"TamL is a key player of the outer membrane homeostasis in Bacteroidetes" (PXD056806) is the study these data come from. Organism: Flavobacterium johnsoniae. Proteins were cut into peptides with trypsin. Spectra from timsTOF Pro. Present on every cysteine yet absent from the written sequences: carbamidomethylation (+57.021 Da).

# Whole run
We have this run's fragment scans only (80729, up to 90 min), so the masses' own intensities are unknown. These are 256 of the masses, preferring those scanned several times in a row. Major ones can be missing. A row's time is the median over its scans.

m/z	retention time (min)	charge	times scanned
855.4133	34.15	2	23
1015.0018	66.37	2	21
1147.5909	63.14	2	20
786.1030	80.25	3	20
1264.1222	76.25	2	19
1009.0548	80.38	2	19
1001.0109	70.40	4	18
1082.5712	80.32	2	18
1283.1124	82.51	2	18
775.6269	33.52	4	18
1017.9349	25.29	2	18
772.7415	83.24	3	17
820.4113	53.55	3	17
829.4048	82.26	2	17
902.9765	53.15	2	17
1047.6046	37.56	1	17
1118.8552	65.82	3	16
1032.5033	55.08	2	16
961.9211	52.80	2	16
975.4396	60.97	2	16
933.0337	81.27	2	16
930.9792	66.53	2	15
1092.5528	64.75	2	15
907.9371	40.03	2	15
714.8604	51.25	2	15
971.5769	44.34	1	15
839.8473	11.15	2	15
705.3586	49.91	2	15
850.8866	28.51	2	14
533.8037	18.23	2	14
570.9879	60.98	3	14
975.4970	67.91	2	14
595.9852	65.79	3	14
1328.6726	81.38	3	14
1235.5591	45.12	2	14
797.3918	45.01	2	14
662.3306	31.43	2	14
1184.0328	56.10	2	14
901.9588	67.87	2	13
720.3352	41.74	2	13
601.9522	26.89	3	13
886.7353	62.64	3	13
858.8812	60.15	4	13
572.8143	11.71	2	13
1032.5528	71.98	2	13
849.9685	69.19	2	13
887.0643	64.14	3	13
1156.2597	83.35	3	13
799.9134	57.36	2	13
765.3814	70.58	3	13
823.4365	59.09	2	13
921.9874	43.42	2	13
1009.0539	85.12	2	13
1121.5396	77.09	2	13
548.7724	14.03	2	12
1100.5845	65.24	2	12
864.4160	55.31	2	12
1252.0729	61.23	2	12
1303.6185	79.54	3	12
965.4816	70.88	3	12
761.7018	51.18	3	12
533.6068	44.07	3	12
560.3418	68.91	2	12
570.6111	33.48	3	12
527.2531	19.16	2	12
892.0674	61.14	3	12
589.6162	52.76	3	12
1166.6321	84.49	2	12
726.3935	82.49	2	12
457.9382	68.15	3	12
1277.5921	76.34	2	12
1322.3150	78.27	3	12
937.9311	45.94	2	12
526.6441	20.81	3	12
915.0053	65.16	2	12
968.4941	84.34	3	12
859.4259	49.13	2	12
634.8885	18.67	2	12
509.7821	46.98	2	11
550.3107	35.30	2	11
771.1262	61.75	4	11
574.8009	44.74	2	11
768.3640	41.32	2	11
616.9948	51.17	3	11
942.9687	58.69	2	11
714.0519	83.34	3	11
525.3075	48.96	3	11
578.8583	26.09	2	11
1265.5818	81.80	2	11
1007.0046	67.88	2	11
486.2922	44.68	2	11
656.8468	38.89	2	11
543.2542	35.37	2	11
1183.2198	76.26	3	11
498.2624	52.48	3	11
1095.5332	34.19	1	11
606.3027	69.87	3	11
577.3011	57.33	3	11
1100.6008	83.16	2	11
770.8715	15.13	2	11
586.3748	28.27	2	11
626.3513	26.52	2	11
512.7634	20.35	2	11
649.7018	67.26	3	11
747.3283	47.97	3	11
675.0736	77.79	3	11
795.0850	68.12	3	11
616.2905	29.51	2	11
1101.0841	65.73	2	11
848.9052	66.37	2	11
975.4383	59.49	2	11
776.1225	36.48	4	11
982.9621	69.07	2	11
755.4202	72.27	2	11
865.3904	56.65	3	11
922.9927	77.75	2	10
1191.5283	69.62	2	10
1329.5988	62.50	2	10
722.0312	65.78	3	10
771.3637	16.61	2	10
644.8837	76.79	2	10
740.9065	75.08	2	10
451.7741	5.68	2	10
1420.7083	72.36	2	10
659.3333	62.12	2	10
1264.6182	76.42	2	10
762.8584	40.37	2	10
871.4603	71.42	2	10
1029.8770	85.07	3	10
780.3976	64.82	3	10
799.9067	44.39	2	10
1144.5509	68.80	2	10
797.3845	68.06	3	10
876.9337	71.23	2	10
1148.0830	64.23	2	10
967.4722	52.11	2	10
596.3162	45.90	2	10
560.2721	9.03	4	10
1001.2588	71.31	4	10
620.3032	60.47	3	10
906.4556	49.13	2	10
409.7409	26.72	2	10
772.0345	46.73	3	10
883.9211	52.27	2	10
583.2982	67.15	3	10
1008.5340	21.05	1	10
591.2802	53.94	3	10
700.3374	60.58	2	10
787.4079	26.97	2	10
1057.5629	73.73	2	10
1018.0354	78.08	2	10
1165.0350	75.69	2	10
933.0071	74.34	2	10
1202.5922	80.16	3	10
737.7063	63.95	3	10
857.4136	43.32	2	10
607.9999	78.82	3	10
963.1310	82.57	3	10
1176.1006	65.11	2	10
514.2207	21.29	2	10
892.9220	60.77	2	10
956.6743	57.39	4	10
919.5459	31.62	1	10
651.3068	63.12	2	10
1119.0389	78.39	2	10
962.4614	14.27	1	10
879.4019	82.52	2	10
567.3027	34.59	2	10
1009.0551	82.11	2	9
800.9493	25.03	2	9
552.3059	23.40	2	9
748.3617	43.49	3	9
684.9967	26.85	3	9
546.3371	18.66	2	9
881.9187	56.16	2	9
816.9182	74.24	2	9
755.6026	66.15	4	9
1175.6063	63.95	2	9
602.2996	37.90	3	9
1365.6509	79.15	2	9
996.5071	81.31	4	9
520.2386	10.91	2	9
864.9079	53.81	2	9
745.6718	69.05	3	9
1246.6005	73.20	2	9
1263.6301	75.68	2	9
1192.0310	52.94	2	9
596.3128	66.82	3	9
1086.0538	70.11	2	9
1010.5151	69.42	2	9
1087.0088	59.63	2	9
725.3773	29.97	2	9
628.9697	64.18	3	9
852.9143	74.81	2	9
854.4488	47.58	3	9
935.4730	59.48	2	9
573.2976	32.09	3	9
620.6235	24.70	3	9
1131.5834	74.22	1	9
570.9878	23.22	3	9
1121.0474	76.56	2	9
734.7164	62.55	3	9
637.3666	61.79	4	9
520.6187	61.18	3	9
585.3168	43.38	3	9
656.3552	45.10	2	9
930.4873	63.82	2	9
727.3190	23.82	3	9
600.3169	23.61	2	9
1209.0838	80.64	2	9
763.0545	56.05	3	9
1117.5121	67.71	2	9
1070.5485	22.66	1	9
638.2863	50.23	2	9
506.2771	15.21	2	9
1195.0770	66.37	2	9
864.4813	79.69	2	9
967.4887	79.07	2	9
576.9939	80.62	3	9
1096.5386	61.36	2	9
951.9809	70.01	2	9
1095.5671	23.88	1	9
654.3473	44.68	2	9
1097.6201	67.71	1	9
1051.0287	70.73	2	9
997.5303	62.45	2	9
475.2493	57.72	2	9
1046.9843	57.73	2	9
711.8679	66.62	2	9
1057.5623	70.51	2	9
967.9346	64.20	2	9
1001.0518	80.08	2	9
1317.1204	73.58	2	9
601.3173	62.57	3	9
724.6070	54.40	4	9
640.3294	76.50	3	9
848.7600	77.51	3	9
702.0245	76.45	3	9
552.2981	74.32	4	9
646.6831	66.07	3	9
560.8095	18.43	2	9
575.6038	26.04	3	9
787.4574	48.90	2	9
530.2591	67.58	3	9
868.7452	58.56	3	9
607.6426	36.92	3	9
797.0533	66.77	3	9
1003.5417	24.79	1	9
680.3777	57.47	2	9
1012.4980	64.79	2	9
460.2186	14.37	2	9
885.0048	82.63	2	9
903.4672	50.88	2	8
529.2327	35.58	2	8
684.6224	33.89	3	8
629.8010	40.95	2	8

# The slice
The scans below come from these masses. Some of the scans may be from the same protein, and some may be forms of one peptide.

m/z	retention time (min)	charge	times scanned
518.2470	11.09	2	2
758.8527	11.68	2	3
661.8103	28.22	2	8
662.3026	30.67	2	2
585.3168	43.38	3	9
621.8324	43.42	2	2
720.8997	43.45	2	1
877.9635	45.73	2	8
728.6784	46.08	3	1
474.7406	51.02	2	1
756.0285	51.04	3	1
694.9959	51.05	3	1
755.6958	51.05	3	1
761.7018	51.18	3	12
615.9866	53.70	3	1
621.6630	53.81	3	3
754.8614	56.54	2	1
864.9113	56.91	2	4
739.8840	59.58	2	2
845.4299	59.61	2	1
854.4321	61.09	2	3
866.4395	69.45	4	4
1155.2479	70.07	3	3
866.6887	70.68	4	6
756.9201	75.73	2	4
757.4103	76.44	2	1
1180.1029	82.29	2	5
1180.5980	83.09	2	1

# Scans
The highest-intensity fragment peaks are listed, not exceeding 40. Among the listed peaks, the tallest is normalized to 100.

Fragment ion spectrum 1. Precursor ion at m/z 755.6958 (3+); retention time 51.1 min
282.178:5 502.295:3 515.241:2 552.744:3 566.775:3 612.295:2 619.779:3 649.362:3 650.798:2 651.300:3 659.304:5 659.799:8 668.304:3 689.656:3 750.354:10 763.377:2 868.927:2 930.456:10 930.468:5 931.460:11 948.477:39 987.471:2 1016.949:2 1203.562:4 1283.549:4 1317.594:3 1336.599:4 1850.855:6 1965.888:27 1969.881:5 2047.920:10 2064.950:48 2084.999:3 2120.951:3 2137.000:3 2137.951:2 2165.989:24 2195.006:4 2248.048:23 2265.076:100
Leading candidate: VTVDDTNKNFS[Dehydrated]NPSDFNLQK
Conf.: 0.30
Source protein: TonB-linked outer membrane protein, SusC/RagA family (SAMN05444388_101374, A0A1M5GE35), if the peptide is right
Fragment assignments: 282.178 b3-H2O, 502.295 y4, 649.362 y5, 650.798 b12-NH3²⁺, 651.300 b12-NH3²⁺ M+1, 659.304 b12²⁺, 930.468 y8-H2O, 931.460 y8-NH3, 948.477 y8, 987.471 b9, 1203.562 b11, 1317.594 b12, 1850.855 y16, 1965.888 y17, 2047.920 y18-NH3, 2064.950 y18, 2165.989 y19, 2265.076 parent

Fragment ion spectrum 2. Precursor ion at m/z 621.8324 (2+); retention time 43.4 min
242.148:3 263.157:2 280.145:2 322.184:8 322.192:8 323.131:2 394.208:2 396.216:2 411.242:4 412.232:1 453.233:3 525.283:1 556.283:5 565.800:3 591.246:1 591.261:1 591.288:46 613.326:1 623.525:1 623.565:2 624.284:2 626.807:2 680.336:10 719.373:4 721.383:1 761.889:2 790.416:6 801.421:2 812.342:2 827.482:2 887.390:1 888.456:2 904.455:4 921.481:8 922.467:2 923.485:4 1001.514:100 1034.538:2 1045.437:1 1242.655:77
Leading candidate: IQPNAKPGDFR
Conf.: 0.99
Source protein: TonB-linked outer membrane protein, SusC/RagA family (SAMN05444388_101374, A0A1M5GE35)
Fragment assignments: 242.148 b2, 322.184 y2, 556.283 y10-H2O²⁺, 591.288 y5, 613.326 parent-NH3²⁺, 719.373 y6, 790.416 y7, 904.455 y8, 921.481 b9, 1001.514 y9, 1242.655 parent

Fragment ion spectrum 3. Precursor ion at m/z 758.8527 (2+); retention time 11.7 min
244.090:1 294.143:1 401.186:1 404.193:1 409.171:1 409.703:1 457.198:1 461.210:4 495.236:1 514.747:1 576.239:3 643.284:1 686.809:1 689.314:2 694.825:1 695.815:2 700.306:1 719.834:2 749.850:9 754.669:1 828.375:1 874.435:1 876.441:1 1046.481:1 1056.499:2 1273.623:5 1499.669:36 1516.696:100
Leading candidate: QDLNGDGKIDGNDR
Conf.: 0.99
Source protein: TonB-linked outer membrane protein, SusC/RagA family (SAMN05444388_101374, A0A1M5GE35)
Fragment assignments: 244.090 b2, 404.193 y3, 461.210 y4, 495.236 y9²⁺, 514.747 y10-H2O²⁺, 576.239 y5, 689.314 y6, 694.825 y13²⁺, 749.850 parent-H2O²⁺, 828.375 b8, 874.435 y8, 1046.481 y10, 1056.499 b10, 1273.623 y12, 1516.696 parent

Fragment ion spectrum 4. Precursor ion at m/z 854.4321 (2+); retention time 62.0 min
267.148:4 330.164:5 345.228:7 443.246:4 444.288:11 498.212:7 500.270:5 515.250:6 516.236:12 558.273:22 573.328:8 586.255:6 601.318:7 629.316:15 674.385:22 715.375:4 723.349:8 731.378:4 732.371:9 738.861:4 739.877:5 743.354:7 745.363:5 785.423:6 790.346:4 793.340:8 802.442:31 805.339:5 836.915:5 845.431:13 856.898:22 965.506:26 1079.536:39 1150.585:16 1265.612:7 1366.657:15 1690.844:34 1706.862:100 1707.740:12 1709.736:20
Leading candidate: LDITN[Deamidated]ANYQTEVLGR
Conf.: 0.99
Source protein: TonB-linked outer membrane protein, SusC/RagA family (SAMN05444388_101374, A0A1M5GE35)
Fragment assignments: 330.164 int DIT, 345.228 y3, 443.246 b4, 444.288 y4, 558.273 b5, 573.328 y5, 601.318 a6, 629.316 b6, 674.385 y6, 731.378 y13-H2O²⁺, 743.354 b7, 785.423 y7-NH3, 802.442 y7, 845.431 parent-H2O²⁺, 965.506 y8, 1079.536 y9, 1150.585 y10, 1265.612 y11, 1366.657 y12

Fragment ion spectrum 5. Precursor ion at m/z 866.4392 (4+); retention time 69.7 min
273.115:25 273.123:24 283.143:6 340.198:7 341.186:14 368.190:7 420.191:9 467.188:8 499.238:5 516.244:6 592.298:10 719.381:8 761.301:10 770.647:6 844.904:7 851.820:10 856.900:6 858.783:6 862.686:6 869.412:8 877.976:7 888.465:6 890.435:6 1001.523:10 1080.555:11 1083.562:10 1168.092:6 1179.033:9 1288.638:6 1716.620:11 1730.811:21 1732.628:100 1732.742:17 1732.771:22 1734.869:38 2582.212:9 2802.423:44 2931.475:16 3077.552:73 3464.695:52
Leading candidate: TNGIFQTQADIDNYKNAAGVVIQPNAKPGDFR
Conf.: 0.60
Source protein: TonB-linked outer membrane protein, SusC/RagA family (SAMN05444388_101374, A0A1M5GE35), if the peptide is right
Fragment assignments: 273.123 b3, 283.143 int PNA, 368.190 b4-H2O, 420.191 y3-NH3, 516.244 b5-NH3, 719.381 y6, 890.435 b8, 1001.523 y9, 2802.423 y26, 3077.552 y28

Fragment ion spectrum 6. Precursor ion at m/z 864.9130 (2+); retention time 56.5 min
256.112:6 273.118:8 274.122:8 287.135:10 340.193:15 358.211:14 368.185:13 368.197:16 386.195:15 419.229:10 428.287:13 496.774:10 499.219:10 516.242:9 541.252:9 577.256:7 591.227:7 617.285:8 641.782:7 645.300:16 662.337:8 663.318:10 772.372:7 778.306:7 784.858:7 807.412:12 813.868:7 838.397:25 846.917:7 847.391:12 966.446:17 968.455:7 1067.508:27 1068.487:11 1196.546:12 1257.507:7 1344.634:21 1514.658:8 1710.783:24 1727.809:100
Leading candidate: TNGIFQ[Deamidated]TQADIDNYK
Conf.: 0.65
Could also be: TNGIFQTQADIDNYK selected as M+1 (0.15)
Either deamidation, or the instrument picked a heavier isotope.
Source protein: TonB-linked outer membrane protein, SusC/RagA family (SAMN05444388_101374, A0A1M5GE35), if the peptide is right
Fragment assignments (first sequence): 273.118 b3, 368.197 b4-H2O, 516.242 b5-NH3, 645.300 b6-NH3, 838.397 y7, 966.446 y8, 1067.508 y9, 1196.546 y10

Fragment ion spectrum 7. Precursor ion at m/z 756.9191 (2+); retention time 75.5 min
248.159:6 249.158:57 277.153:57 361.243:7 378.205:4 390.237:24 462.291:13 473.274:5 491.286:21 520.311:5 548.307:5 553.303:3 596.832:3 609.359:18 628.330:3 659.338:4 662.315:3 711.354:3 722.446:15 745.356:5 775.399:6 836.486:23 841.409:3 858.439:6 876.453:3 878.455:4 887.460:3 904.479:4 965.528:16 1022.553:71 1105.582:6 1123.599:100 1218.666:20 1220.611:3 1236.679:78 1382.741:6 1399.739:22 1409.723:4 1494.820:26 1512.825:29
Leading candidate: LYLTGENLFTITK
Conf.: 0.99
Source protein: TonB-linked outer membrane protein, SusC/RagA family (SAMN05444388_101374, A0A1M5GE35)
Fragment assignments: 248.159 y2, 249.158 a2, 277.153 b2, 361.243 y3, 390.237 b3, 462.291 y4, 473.274 b4-H2O, 491.286 b4, 520.311 a5, 548.307 b5, 553.303 y10-H2O²⁺, 609.359 y5, 659.338 b6-H2O, 722.446 y6, 836.486 y7, 904.479 b8, 965.528 y8, 1022.553 y9, 1105.582 y10-H2O, 1123.599 y10, 1218.666 y11-H2O, 1236.679 y11, 1399.739 y12, 1512.825 parent

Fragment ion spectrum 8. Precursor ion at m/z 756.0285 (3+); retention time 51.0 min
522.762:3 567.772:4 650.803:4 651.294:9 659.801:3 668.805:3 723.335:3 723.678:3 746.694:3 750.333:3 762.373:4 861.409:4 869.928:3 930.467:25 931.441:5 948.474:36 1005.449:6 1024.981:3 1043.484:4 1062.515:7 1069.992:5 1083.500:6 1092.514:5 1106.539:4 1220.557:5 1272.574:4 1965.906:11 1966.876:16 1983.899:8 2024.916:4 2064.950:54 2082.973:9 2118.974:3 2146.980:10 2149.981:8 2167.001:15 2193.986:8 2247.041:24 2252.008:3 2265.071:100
Leading candidate: no peptide assigned

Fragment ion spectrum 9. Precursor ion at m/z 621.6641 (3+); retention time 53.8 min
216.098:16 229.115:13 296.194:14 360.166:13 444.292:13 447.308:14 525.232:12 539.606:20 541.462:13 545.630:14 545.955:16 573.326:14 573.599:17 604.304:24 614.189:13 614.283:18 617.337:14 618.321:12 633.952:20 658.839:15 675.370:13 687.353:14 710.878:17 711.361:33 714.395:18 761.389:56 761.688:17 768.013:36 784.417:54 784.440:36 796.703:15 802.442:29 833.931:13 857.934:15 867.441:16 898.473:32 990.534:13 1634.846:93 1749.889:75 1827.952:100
Leading candidate: not identified

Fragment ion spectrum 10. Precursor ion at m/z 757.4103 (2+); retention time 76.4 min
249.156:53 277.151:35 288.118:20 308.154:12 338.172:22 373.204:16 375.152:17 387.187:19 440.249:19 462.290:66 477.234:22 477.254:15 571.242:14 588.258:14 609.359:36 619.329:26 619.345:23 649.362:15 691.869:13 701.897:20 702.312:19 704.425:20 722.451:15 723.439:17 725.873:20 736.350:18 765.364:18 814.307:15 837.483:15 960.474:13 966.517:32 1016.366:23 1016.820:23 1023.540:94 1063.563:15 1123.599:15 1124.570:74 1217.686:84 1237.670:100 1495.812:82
Compared with scan 7, this peptide measures about 0.98 Da heavier. Shared peaks include scan 7's b2, y4, y5 and y6. Shifted by that mass: that scan's y7 to 837.483, y8 to 966.517, y9 to 1023.540, y10 to 1124.570, y11 to 1237.670.
Leading candidate: LYLTGEN[Deamidated]LFTITK
Conf.: 0.98
Source protein: TonB-linked outer membrane protein, SusC/RagA family (SAMN05444388_101374, A0A1M5GE35)
Fragment assignments: 249.156 a2, 277.151 b2, 288.118 int TGE, 462.290 y4, 477.234 int N[Deamidated]LFT, 609.359 y5, 619.345 y11²⁺, 691.869 y12-H2O²⁺, 704.425 y6-H2O, 722.451 y6, 837.483 y7, 966.517 y8, 1023.540 y9, 1124.570 y10, 1237.670 y11

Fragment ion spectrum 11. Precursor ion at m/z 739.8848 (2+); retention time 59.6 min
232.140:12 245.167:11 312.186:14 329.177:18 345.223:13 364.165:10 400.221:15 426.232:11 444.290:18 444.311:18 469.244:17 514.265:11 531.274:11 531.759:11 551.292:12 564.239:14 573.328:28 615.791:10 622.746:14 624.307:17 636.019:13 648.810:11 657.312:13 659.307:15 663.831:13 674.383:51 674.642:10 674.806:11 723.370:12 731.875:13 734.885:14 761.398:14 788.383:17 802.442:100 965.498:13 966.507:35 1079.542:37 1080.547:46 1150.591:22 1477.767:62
Compared with scan 4, the neutral mass is about 229.09 Da lighter. The peaks in common include that scan's y3, y4, y5, y6, y7, y8, y9 and y10. Moved by the same mass: scan 4's b5 to 329.177 (b3 here), b6 to 400.221 (b4 here), b7 to 514.265 (b5 here).
Leading candidate: ITNANYQTEVLGR
Conf.: 0.99
Source protein: TonB-linked outer membrane protein, SusC/RagA family (SAMN05444388_101374, A0A1M5GE35)
Fragment assignments: 232.140 y2, 329.177 b3, 345.223 y3, 400.221 b4, 444.290 y4, 514.265 b5, 531.274 y9-H2O²⁺, 531.759 y9-NH3²⁺, 573.328 y5, 624.307 y11-NH3²⁺, 659.307 b6-H2O, 674.383 y6, 802.442 y7, 965.498 y8, 1079.542 y9, 1080.547 y9 M+1, 1150.591 y10

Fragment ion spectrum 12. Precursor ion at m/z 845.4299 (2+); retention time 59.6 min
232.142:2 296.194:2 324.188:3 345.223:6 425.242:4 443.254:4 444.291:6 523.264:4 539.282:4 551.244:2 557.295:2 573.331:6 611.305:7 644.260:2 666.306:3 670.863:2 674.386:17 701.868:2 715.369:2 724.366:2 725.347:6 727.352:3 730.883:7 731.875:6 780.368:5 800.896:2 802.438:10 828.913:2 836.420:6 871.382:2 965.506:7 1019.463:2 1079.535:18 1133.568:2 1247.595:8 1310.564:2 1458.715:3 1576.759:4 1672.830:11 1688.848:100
Leading candidate: not identified

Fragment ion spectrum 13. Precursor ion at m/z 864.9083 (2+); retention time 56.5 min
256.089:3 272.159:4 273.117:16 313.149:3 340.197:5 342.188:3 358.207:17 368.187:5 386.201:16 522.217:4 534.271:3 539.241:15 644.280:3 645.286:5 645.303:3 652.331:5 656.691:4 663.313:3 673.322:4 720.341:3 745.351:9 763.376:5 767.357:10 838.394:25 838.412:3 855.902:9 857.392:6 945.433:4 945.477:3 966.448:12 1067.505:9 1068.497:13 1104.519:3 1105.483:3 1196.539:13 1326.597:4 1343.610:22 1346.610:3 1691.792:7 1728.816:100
Leading candidate: TNGIFQ[Deamidated]TQADIDNYK
Conf.: 0.98
Source protein: TonB-linked outer membrane protein, SusC/RagA family (SAMN05444388_101374, A0A1M5GE35)
Fragment assignments: 256.089 b3-NH3, 273.117 b3, 358.207 a4, 368.187 b4-H2O, 386.201 b4, 522.217 y4-NH3, 539.241 y4, 645.286 b6-NH3, 652.331 y5, 663.313 y11-H2O²⁺, 720.341 y12-NH3²⁺, 745.351 b7-H2O, 763.376 b7, 767.357 y6, 838.394 y7, 855.902 parent-H2O²⁺, 945.433 b9-NH3, 966.448 y8, 1067.505 y9, 1196.539 y10, 1326.597 y11-NH3, 1343.610 y11, 1728.816 parent

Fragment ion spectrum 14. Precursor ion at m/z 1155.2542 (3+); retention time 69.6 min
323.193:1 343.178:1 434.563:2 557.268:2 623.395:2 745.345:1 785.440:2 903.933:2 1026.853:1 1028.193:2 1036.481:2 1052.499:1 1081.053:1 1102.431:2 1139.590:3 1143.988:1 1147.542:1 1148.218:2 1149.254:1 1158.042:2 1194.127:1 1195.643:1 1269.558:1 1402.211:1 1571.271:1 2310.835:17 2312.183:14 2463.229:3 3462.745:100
Leading candidate: TNGIFQTQADIDNYKNAAGVVIQPNAKPGDFR selected as M+1
Conf.: 0.30
Could also be: TN[Deamidated]GIFQTQADIDNYKNAAGVVIQPNAKPGDFR (0.10)
Source protein: TonB-linked outer membrane protein, SusC/RagA family (SAMN05444388_101374, A0A1M5GE35), if the peptide is right
Fragment assignments (first sequence): 745.345 b7-NH3, 903.933 b16-NH3²⁺, 1052.499 b20-H2O²⁺, 1149.254 parent-NH3³⁺, 1194.127 y22²⁺, 1571.271 b30²⁺, 3462.745 parent

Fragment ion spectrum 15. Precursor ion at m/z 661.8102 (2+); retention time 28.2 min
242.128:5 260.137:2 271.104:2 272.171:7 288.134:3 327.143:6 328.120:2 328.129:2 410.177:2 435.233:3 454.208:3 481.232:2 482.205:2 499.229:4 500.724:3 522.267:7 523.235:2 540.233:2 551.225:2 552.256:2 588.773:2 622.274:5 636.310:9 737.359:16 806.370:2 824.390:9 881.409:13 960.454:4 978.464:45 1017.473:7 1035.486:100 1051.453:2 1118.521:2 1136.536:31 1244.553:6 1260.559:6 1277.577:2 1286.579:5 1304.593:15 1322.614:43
Leading candidate: WTGPGSTNSYPR
Conf.: 0.99
Source protein: TonB-linked outer membrane protein, SusC/RagA family (SAMN05444388_101374, A0A1M5GE35)
Fragment assignments: 260.137 a2, 272.171 y2, 288.134 b2, 327.143 b3-H2O, 435.233 y3, 499.229 b5, 522.267 y4, 636.310 y5, 737.359 y6, 806.370 y7-H2O, 824.390 y7, 881.409 y8, 960.454 y9-H2O, 978.464 y9, 1017.473 y10-H2O, 1035.486 y10, 1051.453 b10, 1118.521 y11-H2O, 1136.536 y11, 1322.614 parent

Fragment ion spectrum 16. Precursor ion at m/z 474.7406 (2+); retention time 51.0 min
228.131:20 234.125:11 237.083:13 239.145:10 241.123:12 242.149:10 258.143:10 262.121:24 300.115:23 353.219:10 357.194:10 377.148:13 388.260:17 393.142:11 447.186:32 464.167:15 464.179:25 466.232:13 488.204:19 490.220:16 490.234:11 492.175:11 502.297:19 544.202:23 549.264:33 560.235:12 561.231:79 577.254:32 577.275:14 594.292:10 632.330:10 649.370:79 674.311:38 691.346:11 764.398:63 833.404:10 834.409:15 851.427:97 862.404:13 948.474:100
Leading candidate: PSDFNLQK
Conf.: 0.99
Source protein: TonB-linked outer membrane protein, SusC/RagA family (SAMN05444388_101374, A0A1M5GE35)
Fragment assignments: 234.125 int FN-CO, 242.149 int LQ, 258.143 y2-NH3, 262.121 int FN, 300.115 b3, 377.148 int DFN, 388.260 y3, 447.186 b4, 464.179 int SDFN, 466.232 parent-NH3²⁺, 502.297 y4, 544.202 b5-NH3, 561.231 b5, 632.330 y5-NH3, 649.370 y5, 674.311 b6, 764.398 y6, 833.404 y7-H2O, 834.409 y7-NH3, 851.427 y7, 948.474 parent

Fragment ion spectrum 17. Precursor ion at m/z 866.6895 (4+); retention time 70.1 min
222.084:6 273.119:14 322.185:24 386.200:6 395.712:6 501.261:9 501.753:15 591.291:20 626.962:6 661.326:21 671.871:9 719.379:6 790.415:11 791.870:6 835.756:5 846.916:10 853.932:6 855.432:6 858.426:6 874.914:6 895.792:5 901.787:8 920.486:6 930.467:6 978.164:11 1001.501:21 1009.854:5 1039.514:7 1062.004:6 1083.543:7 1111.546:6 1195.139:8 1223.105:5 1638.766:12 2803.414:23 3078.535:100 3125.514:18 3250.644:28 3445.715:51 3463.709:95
Leading candidate: TNGIFQTQADIDNYKNAAGVVIQPNAKPGDFR selected as M+1
Conf.: 0.45
Could also be: TNGIFQTQADIDNYKN[Deamidated]AAGVVIQPNAKPGDFR (0.15); TNGIFQTQADIDN[Deamidated]YKNAAGVVIQPNAKPGDFR (0.15); TNGIFQTQ[Deamidated]ADIDNYKNAAGVVIQPNAKPGDFR (0.10)
Source protein: TonB-linked outer membrane protein, SusC/RagA family (SAMN05444388_101374, A0A1M5GE35)
Fragment assignments (first sequence): 273.119 b3, 322.185 y2, 386.200 b4, 395.712 y7²⁺, 501.261 y9²⁺, 591.291 y5, 661.326 b6, 719.379 y6, 790.415 y7, 858.426 y24³⁺, 1001.501 y9, 1111.546 y10-H2O, 1223.105 b23-NH3²⁺

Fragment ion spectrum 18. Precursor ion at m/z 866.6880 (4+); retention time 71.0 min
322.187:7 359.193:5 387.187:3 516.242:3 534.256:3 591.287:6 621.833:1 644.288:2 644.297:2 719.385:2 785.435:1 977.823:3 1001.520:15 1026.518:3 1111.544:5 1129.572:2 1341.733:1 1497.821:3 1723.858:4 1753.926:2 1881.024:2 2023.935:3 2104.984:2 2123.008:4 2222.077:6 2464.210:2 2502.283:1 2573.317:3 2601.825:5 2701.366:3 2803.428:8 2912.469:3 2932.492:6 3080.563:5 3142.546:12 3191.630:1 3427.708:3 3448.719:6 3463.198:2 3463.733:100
Against scan 13, the neutral mass is about 1734.92 Da heavier. Moved by the same mass: that scan's y6 to 2502.283 (y23 here), y7 to 2573.317 (y24 here), y8 to 2701.366 (y25 here).
Leading candidate: TN[Deamidated]GIFQTQADIDNYKNAAGVVIQPNAKPGDFR
Conf.: 0.85
Source protein: TonB-linked outer membrane protein, SusC/RagA family (SAMN05444388_101374, A0A1M5GE35)
Fragment assignments: 322.187 y2, 359.193 a4, 387.187 b4, 516.242 b5-H2O, 534.256 b5, 591.287 y5, 621.833 y11²⁺, 644.297 b6-H2O, 719.385 y6, 1001.520 y9, 1026.518 y28³⁺, 1111.544 b21²⁺, 1129.572 y10, 1341.733 y12, 1497.821 y14, 1753.926 y17, 2023.935 b19, 2104.984 b20-H2O, 2123.008 b20, 2222.077 b21, 2502.283 y23, 2573.317 y24, 2701.366 y25, 2912.469 y27-H2O, 3142.546 b30, 3463.733 parent

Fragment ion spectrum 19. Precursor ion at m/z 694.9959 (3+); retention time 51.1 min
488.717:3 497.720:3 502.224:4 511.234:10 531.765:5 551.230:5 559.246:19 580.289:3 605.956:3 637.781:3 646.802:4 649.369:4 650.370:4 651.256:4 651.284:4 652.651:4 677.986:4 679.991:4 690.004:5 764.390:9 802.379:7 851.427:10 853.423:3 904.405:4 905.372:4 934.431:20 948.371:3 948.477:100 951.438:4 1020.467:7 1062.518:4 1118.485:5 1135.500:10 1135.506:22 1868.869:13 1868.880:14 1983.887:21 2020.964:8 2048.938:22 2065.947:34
Relative to scan 16, the neutral mass is about 1134.50 Da heavier. The peaks in common include scan 16's y5, y6 and y7.
Leading candidate: VDDTNKNFSNPSDFNLQK
Conf.: 0.90
Source protein: TonB-linked outer membrane protein, SusC/RagA family (SAMN05444388_101374, A0A1M5GE35)
Fragment assignments: 502.224 b9-H2O²⁺, 511.234 b9²⁺, 531.765 y9²⁺, 559.246 b10-H2O²⁺, 649.369 y5, 651.284 b12-H2O²⁺, 764.390 y6, 851.427 y7, 934.431 b8, 948.477 y8, 1062.518 y9, 1118.485 b10-NH3, 1135.500 b10, 1868.880 y16, 1983.887 y17

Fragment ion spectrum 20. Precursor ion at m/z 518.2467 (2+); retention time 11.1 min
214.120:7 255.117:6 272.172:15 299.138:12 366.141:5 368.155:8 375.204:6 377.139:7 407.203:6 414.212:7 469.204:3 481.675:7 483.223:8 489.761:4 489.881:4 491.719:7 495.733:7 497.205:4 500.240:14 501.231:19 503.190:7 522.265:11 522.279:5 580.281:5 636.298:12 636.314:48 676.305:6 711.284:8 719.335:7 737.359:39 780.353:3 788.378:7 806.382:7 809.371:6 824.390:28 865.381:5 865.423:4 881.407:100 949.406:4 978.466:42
Against scan 15, this peptide measures about 287.13 Da lighter. Recurring here: that scan's y2, y4, y5, y6, y7, y8 and y9.
Leading candidate: GPGSTNSYPR
Conf.: 0.99
Source protein: TonB-linked outer membrane protein, SusC/RagA family (SAMN05444388_101374, A0A1M5GE35)
Fragment assignments: 272.172 y2, 299.138 b4, 497.205 b6-NH3, 522.265 y4, 636.314 y5, 719.335 y6-H2O, 737.359 y6, 806.382 y7-H2O, 824.390 y7, 881.407 y8, 978.466 y9

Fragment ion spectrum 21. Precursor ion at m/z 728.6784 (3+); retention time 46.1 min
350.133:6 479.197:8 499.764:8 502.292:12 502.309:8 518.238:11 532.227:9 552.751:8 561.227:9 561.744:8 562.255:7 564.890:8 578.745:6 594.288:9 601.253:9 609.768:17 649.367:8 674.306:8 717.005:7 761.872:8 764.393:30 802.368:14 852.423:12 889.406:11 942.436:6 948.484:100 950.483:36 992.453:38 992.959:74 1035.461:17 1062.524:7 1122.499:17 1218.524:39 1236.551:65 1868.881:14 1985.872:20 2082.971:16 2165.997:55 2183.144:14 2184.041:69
Against scan 19, the neutral mass is about 101.05 Da heavier. The peaks in common include scan 19's y5, y6, y8, y9 and y16. Moved by the same mass: scan 19's b8 to 1035.461 (b9 here), b10 to 1236.551 (b11 here).
Leading candidate: TVDDTNKNFSNPSDFNLQK
Conf.: 0.99
Source protein: TonB-linked outer membrane protein, SusC/RagA family (SAMN05444388_101374, A0A1M5GE35)
Fragment assignments: 350.133 int SDF, 502.292 y4, 518.238 b9²⁺, 532.227 b5, 552.751 b10-H2O²⁺, 561.227 int PSDFN, 609.768 b11-H2O²⁺, 649.367 y5, 764.393 y6, 948.484 y8, 992.453 y17²⁺, 992.959 y17²⁺ M+1, 1035.461 b9, 1062.524 y9, 1122.499 b10, 1218.524 b11-H2O, 1236.551 b11, 1868.881 y16, 2082.971 y18

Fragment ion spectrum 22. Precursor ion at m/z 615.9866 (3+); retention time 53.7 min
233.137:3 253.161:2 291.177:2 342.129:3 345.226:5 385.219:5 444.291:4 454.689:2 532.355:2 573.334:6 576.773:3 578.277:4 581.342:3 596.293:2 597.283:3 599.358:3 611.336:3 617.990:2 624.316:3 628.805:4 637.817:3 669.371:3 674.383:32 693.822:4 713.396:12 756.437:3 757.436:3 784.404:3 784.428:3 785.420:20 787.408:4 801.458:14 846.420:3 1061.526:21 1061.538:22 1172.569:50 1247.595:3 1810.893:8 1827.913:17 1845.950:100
Relative to scan 11, the neutral mass is about 367.18 Da heavier. Shared peaks include that scan's y3, y4, y5 and y6.
Leading candidate: RLDITNANYQ[Ammonia-loss]TEVLGR
Conf.: 0.75
Source protein: TonB-linked outer membrane protein, SusC/RagA family (SAMN05444388_101374, A0A1M5GE35), if the peptide is right
Fragment assignments: 291.177 b5-H2O²⁺, 342.129 int Q[Ammonia-loss]TE, 345.226 y3, 385.219 b3, 444.291 y4, 573.334 y5, 578.277 b10-NH3²⁺, 581.342 b5-H2O, 599.358 b5, 624.316 y11²⁺, 628.805 b11-NH3²⁺, 674.383 y6, 713.396 b6, 756.437 a7, 784.428 b7, 785.420 y7, 1061.538 b9, 1172.569 b10, 1247.595 y11, 1845.950 parent

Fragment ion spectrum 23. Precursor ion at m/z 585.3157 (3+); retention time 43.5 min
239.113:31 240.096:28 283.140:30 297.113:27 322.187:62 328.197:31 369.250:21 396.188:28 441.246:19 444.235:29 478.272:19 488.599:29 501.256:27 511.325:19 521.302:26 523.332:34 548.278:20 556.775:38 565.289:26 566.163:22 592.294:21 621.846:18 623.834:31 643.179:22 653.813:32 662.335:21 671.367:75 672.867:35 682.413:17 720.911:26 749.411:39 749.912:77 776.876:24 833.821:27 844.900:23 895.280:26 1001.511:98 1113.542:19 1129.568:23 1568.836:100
Relative to scan 18, the neutral mass is about 1709.80 Da lighter. The peaks in common include that scan's y2, y9 and y10.
Leading candidate: NAAGVVIQPNAKPGDFR
Conf.: 0.90
Source protein: TonB-linked outer membrane protein, SusC/RagA family (SAMN05444388_101374, A0A1M5GE35)
Fragment assignments: 239.113 b3-H2O, 240.096 b3-NH3, 283.140 int PNA, 322.187 y2, 369.250 int GVVI, 396.188 b5-NH3, 501.256 y9²⁺, 556.775 y10-NH3²⁺, 565.289 y10²⁺, 621.846 b13-H2O²⁺, 671.367 y12²⁺, 720.911 y13²⁺, 749.411 y14²⁺, 1001.511 y9, 1129.568 y10, 1568.836 y15

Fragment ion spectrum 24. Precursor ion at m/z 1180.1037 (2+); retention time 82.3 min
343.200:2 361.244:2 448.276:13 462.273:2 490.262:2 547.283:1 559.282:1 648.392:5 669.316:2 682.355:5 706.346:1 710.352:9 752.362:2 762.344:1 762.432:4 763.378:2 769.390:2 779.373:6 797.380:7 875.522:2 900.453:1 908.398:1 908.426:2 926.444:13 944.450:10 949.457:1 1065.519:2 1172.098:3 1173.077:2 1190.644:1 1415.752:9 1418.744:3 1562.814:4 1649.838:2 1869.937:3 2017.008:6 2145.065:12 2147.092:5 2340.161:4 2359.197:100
Leading candidate: TIQFGYSFPQEWINSISLTK
Conf.: 0.99
Source protein: TonB-linked outer membrane protein, SusC/RagA family (SAMN05444388_101374, A0A1M5GE35)
Fragment assignments: 343.200 b3, 361.244 y3, 448.276 y4, 462.273 a4, 490.262 b4, 547.283 b5, 648.392 y6, 682.355 a6, 710.352 b6, 762.432 y7, 769.390 a7, 779.373 b7-H2O, 797.380 b7, 875.522 y8, 926.444 b8-H2O, 944.450 b8, 1190.644 y10, 1415.752 y12, 1562.814 y13, 1649.838 y14, 1869.937 y16, 2017.008 y17, 2145.065 y18, 2359.197 parent

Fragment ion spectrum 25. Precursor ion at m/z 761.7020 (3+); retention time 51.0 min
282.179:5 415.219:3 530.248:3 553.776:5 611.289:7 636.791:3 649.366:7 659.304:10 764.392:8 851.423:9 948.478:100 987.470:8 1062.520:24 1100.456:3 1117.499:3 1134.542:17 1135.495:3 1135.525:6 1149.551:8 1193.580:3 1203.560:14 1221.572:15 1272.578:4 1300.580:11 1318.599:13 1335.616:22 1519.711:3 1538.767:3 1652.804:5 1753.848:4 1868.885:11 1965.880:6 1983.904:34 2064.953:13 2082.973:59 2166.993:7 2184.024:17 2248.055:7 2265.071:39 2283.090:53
Relative to scan 21, the neutral mass is about 99.07 Da heavier. Recurring here: scan 21's y5, y6, y8, y9, y16 and y18. Moved by the same mass: that scan's b9 to 1134.542 (b10 here), b10 to 1221.572 (b11 here), b11 to 1335.616 (b12 here).
Leading candidate: VTVDDTNKNFSNPSDFNLQK
Conf.: 0.99
Source protein: TonB-linked outer membrane protein, SusC/RagA family (SAMN05444388_101374, A0A1M5GE35)
Fragment assignments: 282.179 b3-H2O, 415.219 b4, 530.248 b5, 611.289 b11²⁺, 649.366 y5, 659.304 b12-H2O²⁺, 764.392 y6, 851.423 y7, 948.478 y8, 987.470 b9, 1062.520 y9, 1134.542 b10, 1149.551 y10, 1193.580 a11, 1203.560 b11-H2O, 1221.572 b11, 1318.599 b12-NH3, 1335.616 b12, 1519.711 b14, 1538.767 y13, 1652.804 y14, 1753.848 y15, 1868.885 y16, 1965.880 y17-H2O, 1983.904 y17, 2064.953 y18-H2O, 2082.973 y18, 2166.993 y19-NH3, 2184.024 y19, 2283.090 parent

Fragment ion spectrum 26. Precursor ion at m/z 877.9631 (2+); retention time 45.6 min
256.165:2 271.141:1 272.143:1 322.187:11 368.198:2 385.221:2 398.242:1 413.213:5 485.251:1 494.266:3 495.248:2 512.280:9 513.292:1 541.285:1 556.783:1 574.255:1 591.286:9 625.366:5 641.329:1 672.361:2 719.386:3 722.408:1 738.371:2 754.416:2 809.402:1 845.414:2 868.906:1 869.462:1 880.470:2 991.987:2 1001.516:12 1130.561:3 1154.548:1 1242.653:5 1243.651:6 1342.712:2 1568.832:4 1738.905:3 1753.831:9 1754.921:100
Compared with scan 23, the neutral mass is about 0.99 Da heavier. Recurring here: that scan's y2 and y9. Moved by the same mass: scan 23's y10 to 1130.561.
Leading candidate: NAAGVVIQ[Deamidated]PNAKPGDFR
Conf.: 0.90
Source protein: TonB-linked outer membrane protein, SusC/RagA family (SAMN05444388_101374, A0A1M5GE35)
Fragment assignments: 256.165 int GVV, 322.187 y2, 385.221 a5, 413.213 b5, 494.266 b6-H2O, 495.248 b6-NH3, 512.280 b6, 556.783 y10-H2O²⁺, 574.255 y5-NH3, 591.286 y5, 625.366 b7, 719.386 y6, 754.416 b8, 869.462 parent-NH3²⁺, 1001.516 y9, 1130.561 y10, 1243.651 y11, 1342.712 y12, 1754.921 parent

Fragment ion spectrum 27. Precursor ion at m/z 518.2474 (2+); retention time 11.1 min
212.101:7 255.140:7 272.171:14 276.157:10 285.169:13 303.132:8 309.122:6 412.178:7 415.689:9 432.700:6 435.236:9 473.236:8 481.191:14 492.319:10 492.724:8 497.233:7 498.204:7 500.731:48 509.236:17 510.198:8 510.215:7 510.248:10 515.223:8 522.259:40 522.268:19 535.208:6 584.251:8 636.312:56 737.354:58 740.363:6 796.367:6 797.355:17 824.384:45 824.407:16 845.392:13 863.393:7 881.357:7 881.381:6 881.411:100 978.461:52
Same precursor as scan 20 and at about the same time. Recurring here: that scan's y2, y4, y5, y6, y7, y8 and y9.
Leading candidate: GPGSTNSYPR
Conf.: 0.99
Source protein: TonB-linked outer membrane protein, SusC/RagA family (SAMN05444388_101374, A0A1M5GE35)
Fragment assignments: 212.101 b3, 272.171 y2, 432.700 y8-NH3²⁺, 435.236 y3, 509.236 parent-H2O²⁺, 522.268 y4, 636.312 y5, 737.354 y6, 824.384 y7, 863.393 y8-H2O, 881.411 y8, 978.461 y9

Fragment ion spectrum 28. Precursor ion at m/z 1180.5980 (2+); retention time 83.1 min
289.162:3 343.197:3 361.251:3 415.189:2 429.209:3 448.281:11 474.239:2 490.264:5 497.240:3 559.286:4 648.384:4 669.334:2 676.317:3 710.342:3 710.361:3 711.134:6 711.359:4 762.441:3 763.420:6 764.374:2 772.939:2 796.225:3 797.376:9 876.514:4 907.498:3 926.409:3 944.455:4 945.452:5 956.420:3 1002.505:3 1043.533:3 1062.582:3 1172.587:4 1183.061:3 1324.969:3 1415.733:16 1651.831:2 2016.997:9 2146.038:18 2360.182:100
Compared with scan 24, this peptide measures about 0.99 Da heavier. Shared peaks include that scan's b3, b4, b6, b7, b8, y3, y4 and y6. Shifted by that mass: scan 24's y7 to 763.420, y8 to 876.514, y18 to 2146.038.
Leading candidate: TIQFGYSFPQEWIN[Deamidated]SISLTK
Conf.: 0.85
Could also be: TIQFGYSFPQEWINSISLTK selected as M+1 (0.10)
Either deamidation, or the instrument picked a heavier isotope.
Source protein: TonB-linked outer membrane protein, SusC/RagA family (SAMN05444388_101374, A0A1M5GE35)
Fragment assignments (first sequence): 343.197 b3, 361.251 y3, 448.281 y4, 490.264 b4, 648.384 y6, 710.342 b6, 763.420 y7, 797.376 b7, 876.514 y8, 944.455 b8, 1062.582 y9, 2146.038 y18, 2360.182 parent

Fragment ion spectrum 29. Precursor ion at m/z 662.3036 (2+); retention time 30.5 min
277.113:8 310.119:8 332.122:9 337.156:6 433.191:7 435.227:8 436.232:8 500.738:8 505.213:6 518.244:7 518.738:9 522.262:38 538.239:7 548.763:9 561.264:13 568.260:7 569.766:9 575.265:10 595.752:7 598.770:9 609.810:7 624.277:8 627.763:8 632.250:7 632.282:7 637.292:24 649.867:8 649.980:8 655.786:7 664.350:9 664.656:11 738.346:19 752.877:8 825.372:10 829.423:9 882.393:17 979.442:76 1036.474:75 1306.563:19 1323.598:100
Against scan 15, the neutral mass is about 0.99 Da heavier. Recurring here: scan 15's y3 and y4. Shifted by that mass: scan 15's y5 to 637.292, y6 to 738.346, y7 to 825.372, y8 to 882.393, y9 to 979.442.
Leading candidate: WTGPGSTN[Deamidated]SYPR
Conf.: 0.99
Source protein: TonB-linked outer membrane protein, SusC/RagA family (SAMN05444388_101374, A0A1M5GE35)
Fragment assignments: 433.191 y8-NH3²⁺, 435.227 y3, 518.738 y10²⁺, 522.262 y4, 568.260 b6-H2O, 637.292 y5, 738.346 y6, 825.372 y7, 882.393 y8, 979.442 y9, 1036.474 y10, 1323.598 parent

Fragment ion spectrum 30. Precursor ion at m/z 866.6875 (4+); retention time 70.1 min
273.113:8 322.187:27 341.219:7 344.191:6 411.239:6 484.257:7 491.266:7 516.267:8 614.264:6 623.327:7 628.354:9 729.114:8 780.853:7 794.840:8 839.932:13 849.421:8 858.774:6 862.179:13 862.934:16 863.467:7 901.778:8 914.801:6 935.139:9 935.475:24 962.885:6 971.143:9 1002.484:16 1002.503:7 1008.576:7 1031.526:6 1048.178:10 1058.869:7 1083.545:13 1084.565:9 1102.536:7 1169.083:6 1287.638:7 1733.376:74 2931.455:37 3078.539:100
Leading candidate: not identified

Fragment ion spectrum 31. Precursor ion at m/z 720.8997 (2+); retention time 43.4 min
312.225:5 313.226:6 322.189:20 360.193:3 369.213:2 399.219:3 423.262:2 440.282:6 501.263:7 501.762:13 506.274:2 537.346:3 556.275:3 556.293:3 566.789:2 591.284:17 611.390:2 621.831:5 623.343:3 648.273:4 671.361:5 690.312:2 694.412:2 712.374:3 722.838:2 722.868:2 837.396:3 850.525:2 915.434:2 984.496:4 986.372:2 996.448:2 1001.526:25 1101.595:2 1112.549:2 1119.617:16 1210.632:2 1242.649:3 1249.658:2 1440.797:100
Against scan 2, the neutral mass is about 198.13 Da heavier. Recurring here: scan 2's y2, y5 and y9. Moved by the same mass: scan 2's b2 to 440.282 (b4 here), b9 to 1119.617 (b11 here).
Leading candidate: VVIQPNAKPGDFR
Conf.: 0.99
Source protein: TonB-linked outer membrane protein, SusC/RagA family (SAMN05444388_101374, A0A1M5GE35)
Fragment assignments: 312.225 b3, 322.189 y2, 360.193 y6²⁺, 423.262 b4-NH3, 440.282 b4, 501.263 y9²⁺, 537.346 b5, 556.293 y10-H2O²⁺, 591.284 y5, 621.831 y11²⁺, 671.361 y12²⁺, 850.525 b8, 984.496 y9-NH3, 1001.526 y9, 1101.595 b11-H2O, 1112.549 y10-NH3, 1119.617 b11, 1242.649 y11, 1249.658 b12-NH3, 1440.797 parent

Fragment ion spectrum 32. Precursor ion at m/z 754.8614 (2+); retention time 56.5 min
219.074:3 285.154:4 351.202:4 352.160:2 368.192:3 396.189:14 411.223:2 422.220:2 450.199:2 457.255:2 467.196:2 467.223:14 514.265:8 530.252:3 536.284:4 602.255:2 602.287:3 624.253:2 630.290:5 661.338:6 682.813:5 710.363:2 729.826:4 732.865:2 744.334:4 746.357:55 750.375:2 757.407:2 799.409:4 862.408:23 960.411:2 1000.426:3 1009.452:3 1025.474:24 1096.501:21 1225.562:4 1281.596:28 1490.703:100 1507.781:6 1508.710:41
Leading candidate: QVGQAYNSFYGFK
Conf.: 0.99
Source protein: TonB-linked outer membrane protein, SusC/RagA family (SAMN05444388_101374, A0A1M5GE35)
Fragment assignments: 285.154 b3, 351.202 y3, 396.189 b4-NH3, 467.223 b5-NH3, 514.265 y4, 630.290 b6-NH3, 661.338 y5, 744.334 b7-NH3, 746.357 parent-NH3²⁺, 862.408 y7, 1025.474 y8, 1096.501 y9, 1281.596 y11, 1508.710 parent

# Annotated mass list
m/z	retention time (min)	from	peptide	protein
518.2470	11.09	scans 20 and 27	GPGSTNSYPR	TonB-linked outer membrane protein, SusC/RagA family (A0A1M5GE35)
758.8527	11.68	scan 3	QDLNGDGKIDGNDR	TonB-linked outer membrane protein, SusC/RagA family (A0A1M5GE35)
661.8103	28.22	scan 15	WTGPGSTNSYPR	TonB-linked outer membrane protein, SusC/RagA family (A0A1M5GE35)
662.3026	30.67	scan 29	WTGPGSTN[Deamidated]SYPR	TonB-linked outer membrane protein, SusC/RagA family (A0A1M5GE35)
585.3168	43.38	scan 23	NAAGVVIQPNAKPGDFR	TonB-linked outer membrane protein, SusC/RagA family (A0A1M5GE35)
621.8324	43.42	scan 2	IQPNAKPGDFR	TonB-linked outer membrane protein, SusC/RagA family (A0A1M5GE35)
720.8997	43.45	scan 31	VVIQPNAKPGDFR	TonB-linked outer membrane protein, SusC/RagA family (A0A1M5GE35)
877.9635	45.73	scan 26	NAAGVVIQ[Deamidated]PNAKPGDFR	TonB-linked outer membrane protein, SusC/RagA family (A0A1M5GE35)
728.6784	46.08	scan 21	TVDDTNKNFSNPSDFNLQK	TonB-linked outer membrane protein, SusC/RagA family (A0A1M5GE35)
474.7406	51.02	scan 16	PSDFNLQK	TonB-linked outer membrane protein, SusC/RagA family (A0A1M5GE35)
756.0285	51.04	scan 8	unknown	-
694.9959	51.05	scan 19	VDDTNKNFSNPSDFNLQK	TonB-linked outer membrane protein, SusC/RagA family (A0A1M5GE35)
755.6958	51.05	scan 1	VTVDDTNKNFS[Dehydrated]NPSDFNLQK (only a guess)	TonB-linked outer membrane protein, SusC/RagA family (A0A1M5GE35), if the peptide is right
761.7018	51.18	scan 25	VTVDDTNKNFSNPSDFNLQK	TonB-linked outer membrane protein, SusC/RagA family (A0A1M5GE35)
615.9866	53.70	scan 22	RLDITNANYQ[Ammonia-loss]TEVLGR (uncertain)	TonB-linked outer membrane protein, SusC/RagA family (A0A1M5GE35), if the peptide is right
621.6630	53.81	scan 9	unknown	-
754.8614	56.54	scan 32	QVGQAYNSFYGFK	TonB-linked outer membrane protein, SusC/RagA family (A0A1M5GE35)
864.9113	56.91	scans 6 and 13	TNGIFQ[Deamidated]TQADIDNYK	TonB-linked outer membrane protein, SusC/RagA family (A0A1M5GE35)
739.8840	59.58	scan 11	ITNANYQTEVLGR	TonB-linked outer membrane protein, SusC/RagA family (A0A1M5GE35)
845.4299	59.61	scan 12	unknown	-
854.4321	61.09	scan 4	LDITN[Deamidated]ANYQTEVLGR	TonB-linked outer membrane protein, SusC/RagA family (A0A1M5GE35)
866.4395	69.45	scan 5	TNGIFQTQADIDNYKNAAGVVIQPNAKPGDFR (uncertain)	TonB-linked outer membrane protein, SusC/RagA family (A0A1M5GE35), if the peptide is right
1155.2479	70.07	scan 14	TNGIFQTQADIDNYKNAAGVVIQPNAKPGDFR selected as M+1 (only a guess)	TonB-linked outer membrane protein, SusC/RagA family (A0A1M5GE35), if the peptide is right
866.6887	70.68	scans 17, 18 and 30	TN[Deamidated]GIFQTQADIDNYKNAAGVVIQPNAKPGDFR	TonB-linked outer membrane protein, SusC/RagA family (A0A1M5GE35)
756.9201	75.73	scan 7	LYLTGENLFTITK	TonB-linked outer membrane protein, SusC/RagA family (A0A1M5GE35)
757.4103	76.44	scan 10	LYLTGEN[Deamidated]LFTITK	TonB-linked outer membrane protein, SusC/RagA family (A0A1M5GE35)
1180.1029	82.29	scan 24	TIQFGYSFPQEWINSISLTK	TonB-linked outer membrane protein, SusC/RagA family (A0A1M5GE35)
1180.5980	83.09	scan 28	TIQFGYSFPQEWIN[Deamidated]SISLTK	TonB-linked outer membrane protein, SusC/RagA family (A0A1M5GE35)

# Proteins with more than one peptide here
- Scans 2, 3, 4, 7, 10, 11, 13, 15, 16, 17, 18, 19, 20, 21, 23, 24, 25, 26, 27, 28, 29, 31 and 32: 17 peptides of TonB-linked outer membrane protein, SusC/RagA family (SAMN05444388_101374, A0A1M5GE35). These scans cover residues 817-861, 863-876, 920-966, 974-993 and 996-1008 of its 1049 residues. Scans 1, 5, 6, 14 and 22 may belong here too.